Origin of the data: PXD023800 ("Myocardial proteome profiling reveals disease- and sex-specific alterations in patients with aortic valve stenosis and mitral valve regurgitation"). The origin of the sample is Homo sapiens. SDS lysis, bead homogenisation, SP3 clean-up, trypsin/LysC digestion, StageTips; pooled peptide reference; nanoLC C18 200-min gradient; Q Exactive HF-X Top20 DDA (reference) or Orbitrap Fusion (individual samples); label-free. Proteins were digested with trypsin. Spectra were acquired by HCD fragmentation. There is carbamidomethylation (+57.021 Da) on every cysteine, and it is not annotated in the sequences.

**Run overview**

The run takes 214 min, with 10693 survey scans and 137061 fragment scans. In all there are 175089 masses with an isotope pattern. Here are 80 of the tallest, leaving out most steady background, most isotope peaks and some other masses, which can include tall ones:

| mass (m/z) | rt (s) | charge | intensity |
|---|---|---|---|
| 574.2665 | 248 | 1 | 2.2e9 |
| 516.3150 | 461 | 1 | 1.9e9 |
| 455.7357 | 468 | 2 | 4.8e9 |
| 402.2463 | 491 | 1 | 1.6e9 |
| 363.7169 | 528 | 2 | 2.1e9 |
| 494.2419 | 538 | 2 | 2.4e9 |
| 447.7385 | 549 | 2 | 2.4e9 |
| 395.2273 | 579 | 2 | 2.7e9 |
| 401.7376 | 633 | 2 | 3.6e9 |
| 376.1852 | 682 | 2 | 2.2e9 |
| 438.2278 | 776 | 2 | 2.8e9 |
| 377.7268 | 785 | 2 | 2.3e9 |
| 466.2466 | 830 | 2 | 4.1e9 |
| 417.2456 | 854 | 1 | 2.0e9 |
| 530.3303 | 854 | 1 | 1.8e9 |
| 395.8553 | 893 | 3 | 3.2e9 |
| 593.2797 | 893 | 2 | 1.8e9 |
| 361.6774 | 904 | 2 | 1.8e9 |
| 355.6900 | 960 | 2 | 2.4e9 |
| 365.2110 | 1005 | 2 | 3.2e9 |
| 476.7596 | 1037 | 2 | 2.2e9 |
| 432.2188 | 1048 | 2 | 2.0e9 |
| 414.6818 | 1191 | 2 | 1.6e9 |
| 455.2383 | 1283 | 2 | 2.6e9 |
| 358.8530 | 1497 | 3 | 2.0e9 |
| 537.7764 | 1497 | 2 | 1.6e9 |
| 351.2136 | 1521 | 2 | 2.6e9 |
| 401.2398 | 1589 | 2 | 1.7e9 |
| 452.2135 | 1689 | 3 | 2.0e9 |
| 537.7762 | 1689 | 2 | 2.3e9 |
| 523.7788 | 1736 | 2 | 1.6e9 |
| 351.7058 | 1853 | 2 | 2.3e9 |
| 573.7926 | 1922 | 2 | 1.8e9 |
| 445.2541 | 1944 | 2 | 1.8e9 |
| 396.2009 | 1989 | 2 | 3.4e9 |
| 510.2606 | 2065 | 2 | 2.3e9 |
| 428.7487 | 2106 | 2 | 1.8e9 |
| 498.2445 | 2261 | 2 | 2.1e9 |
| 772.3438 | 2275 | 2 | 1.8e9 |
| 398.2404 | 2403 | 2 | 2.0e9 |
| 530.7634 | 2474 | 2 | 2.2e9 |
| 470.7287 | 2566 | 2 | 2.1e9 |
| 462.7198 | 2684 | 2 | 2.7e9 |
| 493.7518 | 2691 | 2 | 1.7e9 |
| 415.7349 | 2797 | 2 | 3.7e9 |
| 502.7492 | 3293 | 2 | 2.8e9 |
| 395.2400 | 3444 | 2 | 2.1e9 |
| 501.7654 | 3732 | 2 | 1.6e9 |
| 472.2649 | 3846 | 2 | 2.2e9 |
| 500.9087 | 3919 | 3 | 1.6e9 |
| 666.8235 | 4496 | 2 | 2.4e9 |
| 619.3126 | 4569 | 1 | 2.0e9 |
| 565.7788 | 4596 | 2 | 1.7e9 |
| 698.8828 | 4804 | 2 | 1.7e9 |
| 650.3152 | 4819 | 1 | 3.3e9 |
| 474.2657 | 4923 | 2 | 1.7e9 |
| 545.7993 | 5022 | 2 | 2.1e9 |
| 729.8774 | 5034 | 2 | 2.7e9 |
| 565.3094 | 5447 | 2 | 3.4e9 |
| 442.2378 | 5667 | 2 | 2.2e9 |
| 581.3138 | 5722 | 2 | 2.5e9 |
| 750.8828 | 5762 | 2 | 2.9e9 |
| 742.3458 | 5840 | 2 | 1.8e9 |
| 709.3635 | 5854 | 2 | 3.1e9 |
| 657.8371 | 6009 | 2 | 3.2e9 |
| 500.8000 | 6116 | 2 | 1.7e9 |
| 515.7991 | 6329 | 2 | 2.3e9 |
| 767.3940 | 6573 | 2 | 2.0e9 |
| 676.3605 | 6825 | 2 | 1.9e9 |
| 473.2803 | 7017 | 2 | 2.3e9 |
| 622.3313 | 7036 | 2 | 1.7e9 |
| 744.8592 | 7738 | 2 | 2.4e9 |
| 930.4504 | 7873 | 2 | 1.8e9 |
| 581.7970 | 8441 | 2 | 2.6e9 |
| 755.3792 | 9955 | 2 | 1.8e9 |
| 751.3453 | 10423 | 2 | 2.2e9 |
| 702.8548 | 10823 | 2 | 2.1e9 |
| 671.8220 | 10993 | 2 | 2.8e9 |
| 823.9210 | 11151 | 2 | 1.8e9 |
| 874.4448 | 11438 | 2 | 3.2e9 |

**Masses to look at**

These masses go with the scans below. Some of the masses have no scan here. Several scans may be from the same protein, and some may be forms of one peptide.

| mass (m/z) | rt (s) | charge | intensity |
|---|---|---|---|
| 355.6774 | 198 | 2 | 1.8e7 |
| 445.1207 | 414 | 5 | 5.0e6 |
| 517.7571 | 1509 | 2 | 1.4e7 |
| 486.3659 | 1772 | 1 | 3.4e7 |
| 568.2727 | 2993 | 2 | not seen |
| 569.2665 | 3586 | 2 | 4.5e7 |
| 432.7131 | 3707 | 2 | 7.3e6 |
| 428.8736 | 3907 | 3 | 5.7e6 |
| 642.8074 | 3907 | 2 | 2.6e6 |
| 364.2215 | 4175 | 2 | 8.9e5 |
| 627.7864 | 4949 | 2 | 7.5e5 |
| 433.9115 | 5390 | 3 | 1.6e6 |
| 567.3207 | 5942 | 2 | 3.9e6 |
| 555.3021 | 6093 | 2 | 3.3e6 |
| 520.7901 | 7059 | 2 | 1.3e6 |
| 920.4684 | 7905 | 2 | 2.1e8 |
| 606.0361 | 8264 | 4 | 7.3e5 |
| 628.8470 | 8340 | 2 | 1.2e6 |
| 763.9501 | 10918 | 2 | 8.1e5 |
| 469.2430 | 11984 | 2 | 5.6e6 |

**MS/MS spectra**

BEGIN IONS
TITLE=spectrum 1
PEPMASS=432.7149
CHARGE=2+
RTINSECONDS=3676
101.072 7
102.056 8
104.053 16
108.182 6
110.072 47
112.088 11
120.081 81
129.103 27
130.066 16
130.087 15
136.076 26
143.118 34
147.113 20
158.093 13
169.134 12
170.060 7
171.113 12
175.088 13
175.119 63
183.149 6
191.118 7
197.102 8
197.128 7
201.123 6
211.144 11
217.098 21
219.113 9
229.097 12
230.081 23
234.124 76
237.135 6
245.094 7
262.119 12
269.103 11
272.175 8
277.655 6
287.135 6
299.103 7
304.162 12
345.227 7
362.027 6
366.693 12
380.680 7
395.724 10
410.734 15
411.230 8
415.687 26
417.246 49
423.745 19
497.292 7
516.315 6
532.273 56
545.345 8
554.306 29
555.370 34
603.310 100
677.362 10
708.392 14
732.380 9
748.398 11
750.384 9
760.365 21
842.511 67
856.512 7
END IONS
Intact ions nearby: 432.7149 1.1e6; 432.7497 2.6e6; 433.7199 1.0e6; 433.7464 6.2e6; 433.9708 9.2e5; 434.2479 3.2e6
Rank 1: NFADIER (confident)
Protein: Dihydrolipoyllysine-residue succinyltransferase component of 2-oxoglutarate dehydrogenase complex, mitochondrial (DLST, P36957)
Ion assignments: y5 at 603.310; imm. F at 120.081; a2 at 234.124; y1 at 175.119; y4 at 532.273; y3 at 417.246; y1-NH3 at 158.093; b2 at 262.119; y2 at 304.162; imm. R-NH3 at 112.088; y6 at 750.384; int. FA at 219.113; imm. E at 102.056; b2-NH3 at 245.094; int. FA-CO at 191.118; y2-NH3 at 287.135

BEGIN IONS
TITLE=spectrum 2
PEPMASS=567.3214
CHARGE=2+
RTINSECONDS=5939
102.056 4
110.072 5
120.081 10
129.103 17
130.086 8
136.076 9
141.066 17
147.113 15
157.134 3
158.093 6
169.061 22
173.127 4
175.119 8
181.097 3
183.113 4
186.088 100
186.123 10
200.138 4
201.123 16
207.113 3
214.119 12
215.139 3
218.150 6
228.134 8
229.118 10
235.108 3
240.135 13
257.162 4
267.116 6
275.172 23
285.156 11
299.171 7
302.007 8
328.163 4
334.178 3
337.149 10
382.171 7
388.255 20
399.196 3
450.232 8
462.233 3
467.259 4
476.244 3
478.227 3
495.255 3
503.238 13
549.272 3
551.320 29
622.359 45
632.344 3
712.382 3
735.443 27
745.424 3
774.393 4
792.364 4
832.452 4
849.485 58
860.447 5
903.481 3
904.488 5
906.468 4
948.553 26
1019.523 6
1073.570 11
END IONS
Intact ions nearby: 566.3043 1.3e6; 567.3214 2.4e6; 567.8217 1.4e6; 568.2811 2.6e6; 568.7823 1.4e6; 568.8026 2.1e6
Rank 1: ANVNLAYLGAK (confident)
Protein: RNA-binding protein 24 (RBM24, Q9BX46) (or a close relative)
Ion assignments: b2 at 186.088; y8 at 849.485; y6 at 622.359; y5 at 551.320; y7 at 735.443; y9 at 948.553; y3 at 275.172; b2-NH3 at 169.061; y4 at 388.255; y1-H2O at 129.103; y2-NH3 at 201.123; y1 at 147.113; int. NV at 214.119; b3 at 285.156; int. NV-CO at 186.123; imm. Y at 136.076; y1-NH3 at 130.086; int. NL at 228.134; int. NLA at 299.171; b4-NH3 at 382.171; y2 at 218.150; a2 at 158.093; y8-NH3 at 832.452; y2-H2O at 200.138; int. NVN at 328.163; a3 at 257.162; int. NLAY at 462.233; b5-NH3 at 495.255; int. AY at 235.108; int. YLG at 334.178; b4 at 399.196; int. AY-CO at 207.113

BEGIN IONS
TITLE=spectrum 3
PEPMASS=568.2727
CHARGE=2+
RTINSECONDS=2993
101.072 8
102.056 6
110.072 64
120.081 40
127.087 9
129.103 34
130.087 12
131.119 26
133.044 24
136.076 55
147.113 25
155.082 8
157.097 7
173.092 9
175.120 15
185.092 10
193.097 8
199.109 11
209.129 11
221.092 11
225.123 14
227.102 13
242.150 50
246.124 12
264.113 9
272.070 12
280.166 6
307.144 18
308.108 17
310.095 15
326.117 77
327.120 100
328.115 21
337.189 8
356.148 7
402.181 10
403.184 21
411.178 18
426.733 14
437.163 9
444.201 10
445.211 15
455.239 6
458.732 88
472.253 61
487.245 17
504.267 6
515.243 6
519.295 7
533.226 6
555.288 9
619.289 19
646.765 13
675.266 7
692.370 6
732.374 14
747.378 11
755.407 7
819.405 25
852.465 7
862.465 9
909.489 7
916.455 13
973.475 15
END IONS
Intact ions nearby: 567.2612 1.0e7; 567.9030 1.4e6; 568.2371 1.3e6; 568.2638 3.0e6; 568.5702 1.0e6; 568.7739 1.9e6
Rank 1: no peptide assigned

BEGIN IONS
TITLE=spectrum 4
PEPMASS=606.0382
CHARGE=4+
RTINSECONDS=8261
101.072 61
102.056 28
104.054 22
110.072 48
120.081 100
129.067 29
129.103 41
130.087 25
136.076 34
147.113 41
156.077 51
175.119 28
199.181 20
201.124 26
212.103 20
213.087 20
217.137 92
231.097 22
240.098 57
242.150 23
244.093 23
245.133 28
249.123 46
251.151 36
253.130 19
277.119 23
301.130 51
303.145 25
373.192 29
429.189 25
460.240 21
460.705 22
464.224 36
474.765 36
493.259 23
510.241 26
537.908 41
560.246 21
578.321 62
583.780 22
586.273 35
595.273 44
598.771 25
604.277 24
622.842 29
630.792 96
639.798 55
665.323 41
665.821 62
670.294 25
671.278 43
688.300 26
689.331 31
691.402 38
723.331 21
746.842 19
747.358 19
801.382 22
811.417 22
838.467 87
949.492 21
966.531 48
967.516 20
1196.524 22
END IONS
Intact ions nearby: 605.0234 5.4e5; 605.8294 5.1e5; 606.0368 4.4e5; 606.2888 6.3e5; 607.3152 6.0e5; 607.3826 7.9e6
Rank 1: YHQPGHEAVTSAVDQLQQEFH (confident)
Protein: CD151 antigen (CD151, P48509)
Ion assignments: imm. F at 120.081; b12-H2O++ at 630.792; imm. Q at 101.072; b12++ at 639.798; y1 at 156.077; b2 at 301.130; imm. H at 110.072; b11-H2O++ at 595.273; y5-NH3 at 671.278; imm. Y at 136.076; b13++ at 689.331; imm. E at 102.056; y5 at 688.300; b9++ at 510.241; y5-H2O at 670.294; b3 at 429.189; y2 at 303.145; b11++ at 604.277; y6 at 801.382; b8++ at 460.705; y4 at 560.246; b14++ at 746.842

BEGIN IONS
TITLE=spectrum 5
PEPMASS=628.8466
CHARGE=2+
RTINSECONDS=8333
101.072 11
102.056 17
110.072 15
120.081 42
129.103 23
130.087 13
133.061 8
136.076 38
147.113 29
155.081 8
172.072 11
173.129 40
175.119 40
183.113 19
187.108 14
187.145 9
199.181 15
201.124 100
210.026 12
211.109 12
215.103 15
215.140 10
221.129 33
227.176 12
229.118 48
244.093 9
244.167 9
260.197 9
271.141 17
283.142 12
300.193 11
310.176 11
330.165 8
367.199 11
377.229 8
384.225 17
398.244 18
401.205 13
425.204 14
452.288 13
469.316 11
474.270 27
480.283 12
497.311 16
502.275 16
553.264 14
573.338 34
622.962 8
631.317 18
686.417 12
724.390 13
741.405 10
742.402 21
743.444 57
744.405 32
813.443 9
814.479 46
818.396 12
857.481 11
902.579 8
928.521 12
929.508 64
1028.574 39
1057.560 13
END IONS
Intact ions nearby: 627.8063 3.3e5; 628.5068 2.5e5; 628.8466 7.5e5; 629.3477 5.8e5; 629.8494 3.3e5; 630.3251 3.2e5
Rank 1: EVVDAGLVGLER (confident)
Protein: Transforming acidic coiled-coil-containing protein 2 (TACC2, O95359)
Ion assignments: a2 at 201.124; y9 at 929.508; y7 at 743.444; b2 at 229.118; y8 at 814.479; y1 at 175.119; y10 at 1028.574; y5 at 573.338; y4 at 474.270; a1 at 102.056; int. VD at 215.103; int. VD-CO at 187.108; b4-H2O at 425.204; b6-H2O at 553.264; y6 at 686.417; b2-H2O at 211.109; b3-H2O at 310.176; a3 at 300.193; int. DAG at 244.093

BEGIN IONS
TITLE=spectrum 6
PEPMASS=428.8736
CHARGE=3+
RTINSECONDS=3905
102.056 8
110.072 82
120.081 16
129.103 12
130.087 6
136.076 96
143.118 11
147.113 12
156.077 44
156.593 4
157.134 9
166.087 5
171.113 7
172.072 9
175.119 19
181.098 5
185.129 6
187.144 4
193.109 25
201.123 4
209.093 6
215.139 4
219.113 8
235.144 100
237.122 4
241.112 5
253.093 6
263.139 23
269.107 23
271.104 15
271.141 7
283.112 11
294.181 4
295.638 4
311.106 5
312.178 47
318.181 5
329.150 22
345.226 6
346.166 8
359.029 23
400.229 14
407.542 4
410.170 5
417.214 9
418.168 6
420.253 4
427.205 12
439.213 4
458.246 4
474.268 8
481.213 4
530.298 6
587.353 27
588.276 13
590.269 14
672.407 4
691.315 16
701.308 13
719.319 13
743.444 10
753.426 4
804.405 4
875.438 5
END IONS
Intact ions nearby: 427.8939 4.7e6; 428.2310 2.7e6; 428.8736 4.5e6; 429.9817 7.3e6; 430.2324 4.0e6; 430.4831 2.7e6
Rank 1: M[Oxidation]YVALTYDHR (confident)
Protein: Dihydrolipoyllysine-residue succinyltransferase component of 2-oxoglutarate dehydrogenase complex, mitochondrial (DLST, P36957)
Ion assignments: imm. Y at 136.076; imm. H at 110.072; y2 at 312.178; y1 at 175.119; y5 at 691.315; y4 at 590.269; y3 at 427.205; a2 at 283.112; b4-CH4SO at 417.214; y5++ at 346.166; b5-CH4SO at 530.298; b2 at 311.106; y7 at 875.438; y6 at 804.405; y2++ at 156.593; y4++ at 295.638; precursor-CH4SO+++ at 407.542; b4 at 481.213

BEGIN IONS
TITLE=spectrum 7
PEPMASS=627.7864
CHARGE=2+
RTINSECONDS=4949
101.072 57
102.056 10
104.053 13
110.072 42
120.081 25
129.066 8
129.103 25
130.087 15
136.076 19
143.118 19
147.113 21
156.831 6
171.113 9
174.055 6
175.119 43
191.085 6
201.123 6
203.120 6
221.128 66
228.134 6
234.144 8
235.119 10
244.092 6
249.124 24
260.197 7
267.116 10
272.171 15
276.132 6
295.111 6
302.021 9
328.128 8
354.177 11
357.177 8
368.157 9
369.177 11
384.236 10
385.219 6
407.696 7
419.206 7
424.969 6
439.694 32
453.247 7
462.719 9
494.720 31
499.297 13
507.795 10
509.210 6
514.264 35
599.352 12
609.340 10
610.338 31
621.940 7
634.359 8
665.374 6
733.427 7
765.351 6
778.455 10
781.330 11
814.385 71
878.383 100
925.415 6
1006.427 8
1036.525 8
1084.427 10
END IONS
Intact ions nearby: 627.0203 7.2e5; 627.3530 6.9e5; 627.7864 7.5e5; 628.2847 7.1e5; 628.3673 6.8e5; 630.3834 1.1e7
Rank 1: TFQPGSW[Dioxidation]M[Oxidation]PR (fairly confident)
Protein: NADH dehydrogenase [ubiquinone] 1 alpha subcomplex assembly factor 2 (NDUFAF2, Q8N183)
Ion assignments: y7 at 878.383; y7-CH4SO at 814.385; a2 at 221.128; imm. Q at 101.072; y1 at 175.119; y7++ at 439.694; y8-H2O++ at 494.720; imm. F at 120.081; b2 at 249.124; y2 at 272.171; imm. M at 104.053; y6 at 781.330; y8 at 1006.427; y7-CH4SO++ at 407.696; y3 at 419.206

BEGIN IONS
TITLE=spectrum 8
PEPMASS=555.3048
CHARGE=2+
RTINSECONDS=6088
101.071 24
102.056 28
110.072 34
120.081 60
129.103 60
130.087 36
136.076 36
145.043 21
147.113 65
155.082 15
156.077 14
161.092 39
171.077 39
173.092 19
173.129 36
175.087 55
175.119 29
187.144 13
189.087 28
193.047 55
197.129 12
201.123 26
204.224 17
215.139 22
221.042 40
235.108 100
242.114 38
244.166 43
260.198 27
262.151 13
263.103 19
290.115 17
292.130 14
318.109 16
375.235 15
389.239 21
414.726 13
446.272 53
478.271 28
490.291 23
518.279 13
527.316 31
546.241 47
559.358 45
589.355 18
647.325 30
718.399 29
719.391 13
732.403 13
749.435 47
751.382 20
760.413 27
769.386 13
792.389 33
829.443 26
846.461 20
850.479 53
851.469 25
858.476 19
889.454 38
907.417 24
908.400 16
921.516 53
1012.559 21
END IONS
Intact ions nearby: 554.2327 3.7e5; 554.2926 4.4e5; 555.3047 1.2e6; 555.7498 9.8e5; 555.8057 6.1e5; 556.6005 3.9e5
Rank 1: PGPSMLPSVPK (fairly confident)
Protein: Transforming acidic coiled-coil-containing protein 2 (TACC2, O95359)
Ion assignments: y1 at 147.113; y1-H2O at 129.103; y2 at 244.166; y1-NH3 at 130.087; y5 at 527.316; y9++ at 478.271; y10 at 1012.559; y8 at 858.476; b2 at 155.082

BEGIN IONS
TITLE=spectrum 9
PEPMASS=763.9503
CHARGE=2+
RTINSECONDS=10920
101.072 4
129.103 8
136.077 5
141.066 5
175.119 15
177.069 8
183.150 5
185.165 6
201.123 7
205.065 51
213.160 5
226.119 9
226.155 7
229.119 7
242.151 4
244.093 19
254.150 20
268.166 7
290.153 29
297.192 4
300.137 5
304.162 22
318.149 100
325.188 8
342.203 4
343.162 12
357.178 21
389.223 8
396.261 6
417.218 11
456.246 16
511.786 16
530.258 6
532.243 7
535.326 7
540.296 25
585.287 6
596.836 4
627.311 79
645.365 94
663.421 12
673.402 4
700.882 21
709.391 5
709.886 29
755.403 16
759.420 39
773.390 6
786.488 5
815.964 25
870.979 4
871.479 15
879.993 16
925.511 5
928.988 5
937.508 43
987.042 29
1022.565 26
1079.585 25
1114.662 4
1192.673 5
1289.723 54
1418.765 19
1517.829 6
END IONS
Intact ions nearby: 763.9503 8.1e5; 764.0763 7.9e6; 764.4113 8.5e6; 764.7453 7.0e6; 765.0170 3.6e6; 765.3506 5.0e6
Rank 1: EVLASQLLVLTGQR (fairly confident)
Protein: Rab3 GTPase-activating protein non-catalytic subunit (RAB3GAP2, Q9H2M9)
Ion assignments: y1 at 175.119; b2 at 229.119; a2 at 201.123; y7 at 786.488; y10 at 1114.662; imm. Q at 101.072; y6 at 673.402; b3 at 342.203
Probably co-isolated: M[Oxidation]GLVDQLVEPLGPGLKPPEER, charge 3, m/z 764.08; its peaks: b2 at 205.065; y2 at 304.162; b3 at 318.149; b4 at 417.218; y4 at 530.258; b5 at 532.243; y5 at 627.311; y6 at 755.403; b7 at 773.390; y8 at 925.511; y9 at 1022.565; y10 at 1079.585; y11 at 1192.673; y12 at 1289.723; y13 at 1418.765; y14 at 1517.829

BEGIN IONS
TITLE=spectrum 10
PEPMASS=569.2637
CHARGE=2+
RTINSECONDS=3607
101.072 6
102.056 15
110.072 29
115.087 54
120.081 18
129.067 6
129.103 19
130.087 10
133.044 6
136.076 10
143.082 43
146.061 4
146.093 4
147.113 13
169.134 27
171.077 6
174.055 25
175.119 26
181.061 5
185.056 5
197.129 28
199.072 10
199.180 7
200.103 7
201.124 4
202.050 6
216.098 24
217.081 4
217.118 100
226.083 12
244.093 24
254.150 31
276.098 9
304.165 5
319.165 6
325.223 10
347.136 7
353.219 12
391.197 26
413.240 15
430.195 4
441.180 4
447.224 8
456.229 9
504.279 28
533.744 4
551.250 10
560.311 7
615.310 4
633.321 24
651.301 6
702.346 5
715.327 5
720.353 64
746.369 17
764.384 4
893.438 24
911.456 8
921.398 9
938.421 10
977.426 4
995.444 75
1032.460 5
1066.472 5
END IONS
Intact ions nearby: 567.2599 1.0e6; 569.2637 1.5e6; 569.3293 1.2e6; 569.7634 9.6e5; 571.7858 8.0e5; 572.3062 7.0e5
Rank 1: AAGW[Dioxidation]SELSER (fairly confident)
Protein: Pterin-4-alpha-carbinolamine dehydratase 2 (PCBD2, Q9H0N5)
Ion assignments: y8 at 995.444; y6 at 720.353; a2 at 115.087; b2 at 143.082; y4 at 504.279; y1 at 175.119; y3 at 391.197; y5 at 633.321; imm. E at 102.056; y7 at 938.421; y7-NH3 at 921.398; b3 at 200.103; int. AGW[Dioxidation] at 347.136; y6-H2O at 702.346; y9 at 1066.472; y2 at 304.165; y5-H2O at 615.310; y9++ at 533.744; y8-H2O at 977.426

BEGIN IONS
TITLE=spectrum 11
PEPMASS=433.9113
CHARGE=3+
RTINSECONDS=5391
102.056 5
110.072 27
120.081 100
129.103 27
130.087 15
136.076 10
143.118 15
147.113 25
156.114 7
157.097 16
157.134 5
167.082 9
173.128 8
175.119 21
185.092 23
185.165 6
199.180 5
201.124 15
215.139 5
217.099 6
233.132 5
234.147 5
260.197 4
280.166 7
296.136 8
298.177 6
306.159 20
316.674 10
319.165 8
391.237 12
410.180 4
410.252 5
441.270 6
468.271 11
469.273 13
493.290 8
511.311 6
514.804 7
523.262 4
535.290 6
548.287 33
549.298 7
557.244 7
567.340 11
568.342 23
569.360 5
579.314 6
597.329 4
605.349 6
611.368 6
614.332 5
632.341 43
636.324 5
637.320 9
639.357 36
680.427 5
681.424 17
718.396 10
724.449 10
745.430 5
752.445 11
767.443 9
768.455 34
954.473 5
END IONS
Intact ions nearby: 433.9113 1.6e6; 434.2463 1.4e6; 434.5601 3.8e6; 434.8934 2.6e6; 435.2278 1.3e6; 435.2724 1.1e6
Rank 1: RPGVTAGILEMR (confident)
Protein: Transforming acidic coiled-coil-containing protein 2 (TACC2, O95359)
Ion assignments: b7 at 639.357; y4 at 548.287; y1 at 175.119; y2 at 306.159; b8 at 752.445; y6 at 718.396; a8 at 724.449; b5-H2O at 493.290; b4 at 410.252; imm. E at 102.056

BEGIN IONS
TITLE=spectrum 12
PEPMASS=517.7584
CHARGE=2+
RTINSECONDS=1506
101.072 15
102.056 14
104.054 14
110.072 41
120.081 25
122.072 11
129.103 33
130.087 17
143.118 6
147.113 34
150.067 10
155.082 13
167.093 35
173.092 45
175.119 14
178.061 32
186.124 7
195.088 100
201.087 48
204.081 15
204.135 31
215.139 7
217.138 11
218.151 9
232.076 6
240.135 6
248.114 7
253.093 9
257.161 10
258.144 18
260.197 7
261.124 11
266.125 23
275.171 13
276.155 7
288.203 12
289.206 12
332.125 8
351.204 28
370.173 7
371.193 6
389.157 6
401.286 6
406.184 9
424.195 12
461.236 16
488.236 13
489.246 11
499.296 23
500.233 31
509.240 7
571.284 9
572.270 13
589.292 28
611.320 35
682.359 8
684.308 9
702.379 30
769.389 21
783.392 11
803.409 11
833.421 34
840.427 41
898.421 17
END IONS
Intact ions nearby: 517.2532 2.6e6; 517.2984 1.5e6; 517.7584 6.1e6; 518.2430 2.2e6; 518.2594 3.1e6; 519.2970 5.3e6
Rank 1: GHASAPYFGK (confident)
Protein: NADH dehydrogenase [ubiquinone] 1 alpha subcomplex assembly factor 2 (NDUFAF2, Q8N183)
Ion assignments: b2 at 195.088; imm. H at 110.072; y8 at 840.427; y5 at 611.320; a2 at 167.093; y1 at 147.113; y1-H2O at 129.103; y2 at 204.135; y3 at 351.204; imm. F at 120.081; b3 at 266.125; y7 at 769.389; y1-NH3 at 130.087; b5 at 424.195; b6++ at 261.124; y9++ at 489.246; b5-H2O at 406.184; b7 at 684.308; y6 at 682.359; precursor-NH3++ at 509.240; y2-H2O at 186.124; b3-H2O at 248.114

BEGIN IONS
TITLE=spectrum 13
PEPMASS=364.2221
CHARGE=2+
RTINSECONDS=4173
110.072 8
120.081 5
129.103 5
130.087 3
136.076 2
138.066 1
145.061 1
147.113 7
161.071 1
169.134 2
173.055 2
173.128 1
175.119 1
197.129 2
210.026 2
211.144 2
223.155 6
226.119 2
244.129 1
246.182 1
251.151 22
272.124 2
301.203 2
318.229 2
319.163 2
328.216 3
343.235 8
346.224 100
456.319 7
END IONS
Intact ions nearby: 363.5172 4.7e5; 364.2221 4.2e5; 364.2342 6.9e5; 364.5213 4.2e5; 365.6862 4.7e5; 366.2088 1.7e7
Rank 1: DGVLPVK (confident)
Protein: Rab3 GTPase-activating protein non-catalytic subunit (RAB3GAP2, Q9H2M9)
Ion assignments: y3 at 343.235; y4 at 456.319; y1 at 147.113; y1-H2O at 129.103; y1-NH3 at 130.087; b3 at 272.124; b2 at 173.055; a2 at 145.061; a3 at 244.129; y2 at 246.182

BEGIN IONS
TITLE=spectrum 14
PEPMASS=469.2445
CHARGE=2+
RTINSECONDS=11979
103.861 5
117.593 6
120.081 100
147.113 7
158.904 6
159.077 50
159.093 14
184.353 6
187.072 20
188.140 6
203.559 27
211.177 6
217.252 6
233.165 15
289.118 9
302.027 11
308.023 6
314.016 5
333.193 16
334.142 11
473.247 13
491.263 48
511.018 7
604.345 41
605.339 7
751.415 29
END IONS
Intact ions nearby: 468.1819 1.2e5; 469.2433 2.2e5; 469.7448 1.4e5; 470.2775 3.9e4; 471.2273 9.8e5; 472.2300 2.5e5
Rank 1: GEFQVVMK (leaning)
Protein: Paladin (PALD1, Q9ULE6), if the peptide is right
Ion assignments: imm. F at 120.081; a2 at 159.077; y5 at 604.345; y6 at 751.415; b2 at 187.072; b3 at 334.142; y1 at 147.113

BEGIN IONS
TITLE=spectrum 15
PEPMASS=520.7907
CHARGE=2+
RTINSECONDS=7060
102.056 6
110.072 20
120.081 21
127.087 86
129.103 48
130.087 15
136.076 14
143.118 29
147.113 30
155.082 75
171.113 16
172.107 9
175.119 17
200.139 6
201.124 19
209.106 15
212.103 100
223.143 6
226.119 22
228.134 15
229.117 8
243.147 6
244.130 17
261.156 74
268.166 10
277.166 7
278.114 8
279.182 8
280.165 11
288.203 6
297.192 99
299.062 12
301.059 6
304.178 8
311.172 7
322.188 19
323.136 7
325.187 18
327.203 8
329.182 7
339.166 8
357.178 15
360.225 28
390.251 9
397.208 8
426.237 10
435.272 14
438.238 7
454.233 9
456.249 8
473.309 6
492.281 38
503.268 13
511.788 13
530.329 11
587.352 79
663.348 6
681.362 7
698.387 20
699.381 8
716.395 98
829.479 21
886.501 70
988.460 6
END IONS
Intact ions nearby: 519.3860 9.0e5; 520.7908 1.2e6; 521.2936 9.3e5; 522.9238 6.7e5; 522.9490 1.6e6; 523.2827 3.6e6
Rank 1: no confident match

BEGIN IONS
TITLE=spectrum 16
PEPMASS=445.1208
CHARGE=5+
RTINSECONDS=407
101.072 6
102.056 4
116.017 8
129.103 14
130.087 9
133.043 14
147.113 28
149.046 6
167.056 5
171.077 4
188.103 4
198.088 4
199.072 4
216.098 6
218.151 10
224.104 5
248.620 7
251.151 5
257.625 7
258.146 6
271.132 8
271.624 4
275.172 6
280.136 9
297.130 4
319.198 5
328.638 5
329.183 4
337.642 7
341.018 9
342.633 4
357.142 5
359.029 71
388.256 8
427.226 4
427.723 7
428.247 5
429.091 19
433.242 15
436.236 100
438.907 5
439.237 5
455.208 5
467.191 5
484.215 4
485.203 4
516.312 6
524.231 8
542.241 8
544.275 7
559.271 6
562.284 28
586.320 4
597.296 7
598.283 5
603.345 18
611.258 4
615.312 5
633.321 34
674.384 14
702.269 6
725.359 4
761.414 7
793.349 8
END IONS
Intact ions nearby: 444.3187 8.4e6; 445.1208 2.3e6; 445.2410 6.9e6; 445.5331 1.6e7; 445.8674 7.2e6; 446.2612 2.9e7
Rank 1: unassigned
A peptide near this m/z would explain some peaks: IHM[Oxidation]GSCAENTAK, charge 3, m/z 445.53; its peaks: y1 at 147.113; y2 at 218.151; b2 at 251.151; y3 at 319.198; y4 at 433.242; b4 at 455.208; b5 at 542.241; y5 at 562.284; y6 at 633.321; b6 at 702.269; y7 at 793.349

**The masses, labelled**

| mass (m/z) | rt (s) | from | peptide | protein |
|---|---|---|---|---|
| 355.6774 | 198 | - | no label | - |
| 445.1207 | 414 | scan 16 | no label | - |
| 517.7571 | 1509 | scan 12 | GHASAPYFGK | NDUFAF2 |
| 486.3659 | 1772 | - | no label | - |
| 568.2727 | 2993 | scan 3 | no label | - |
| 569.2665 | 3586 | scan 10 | AAGW[Dioxidation]SELSER | PCBD2 |
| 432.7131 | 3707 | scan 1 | NFADIER | DLST |
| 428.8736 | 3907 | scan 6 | M[Oxidation]YVALTYDHR | DLST |
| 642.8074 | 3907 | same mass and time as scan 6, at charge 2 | M[Oxidation]YVALTYDHR | DLST |
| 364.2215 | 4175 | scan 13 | DGVLPVK | RAB3GAP2 |
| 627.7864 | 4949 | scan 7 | TFQPGSW[Dioxidation]M[Oxidation]PR | NDUFAF2 |
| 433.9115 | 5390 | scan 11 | RPGVTAGILEMR | TACC2 |
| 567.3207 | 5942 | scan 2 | ANVNLAYLGAK | RBM24 (or a close relative) |
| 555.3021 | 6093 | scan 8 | PGPSMLPSVPK | TACC2 |
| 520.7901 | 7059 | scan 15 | no label | - |
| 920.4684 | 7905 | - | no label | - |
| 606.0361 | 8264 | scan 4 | YHQPGHEAVTSAVDQLQQEFH | CD151 |
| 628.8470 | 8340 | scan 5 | EVVDAGLVGLER | TACC2 |
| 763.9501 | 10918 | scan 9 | EVLASQLLVLTGQR | RAB3GAP2 |
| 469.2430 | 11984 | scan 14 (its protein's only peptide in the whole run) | GEFQVVMK (uncertain) | PALD1, if the peptide is right (rests on one peptide) |

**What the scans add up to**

- Scans 1 and 6: 2 peptides of Dihydrolipoyllysine-residue succinyltransferase component of 2-oxoglutarate dehydrogenase complex, mitochondrial (DLST, P36957). These scans cover residues 339-345 and 416-425 of its 453 residues.
- Scans 5, 8 and 11: 3 peptides of Transforming acidic coiled-coil-containing protein 2 (TACC2, O95359). These scans cover residues 459-470, 1661-1672 and 1825-1835 of its 2948 residues.
- Scans 7 and 12: 2 peptides of NADH dehydrogenase [ubiquinone] 1 alpha subcomplex assembly factor 2 (NDUFAF2, Q8N183). These scans cover residues 131-140 and 153-162 of its 169 residues.
- Scans 9 and 13: 2 peptides of Rab3 GTPase-activating protein non-catalytic subunit (RAB3GAP2, Q9H2M9). These scans cover residues 705-711 and 1298-1311 of its 1393 residues.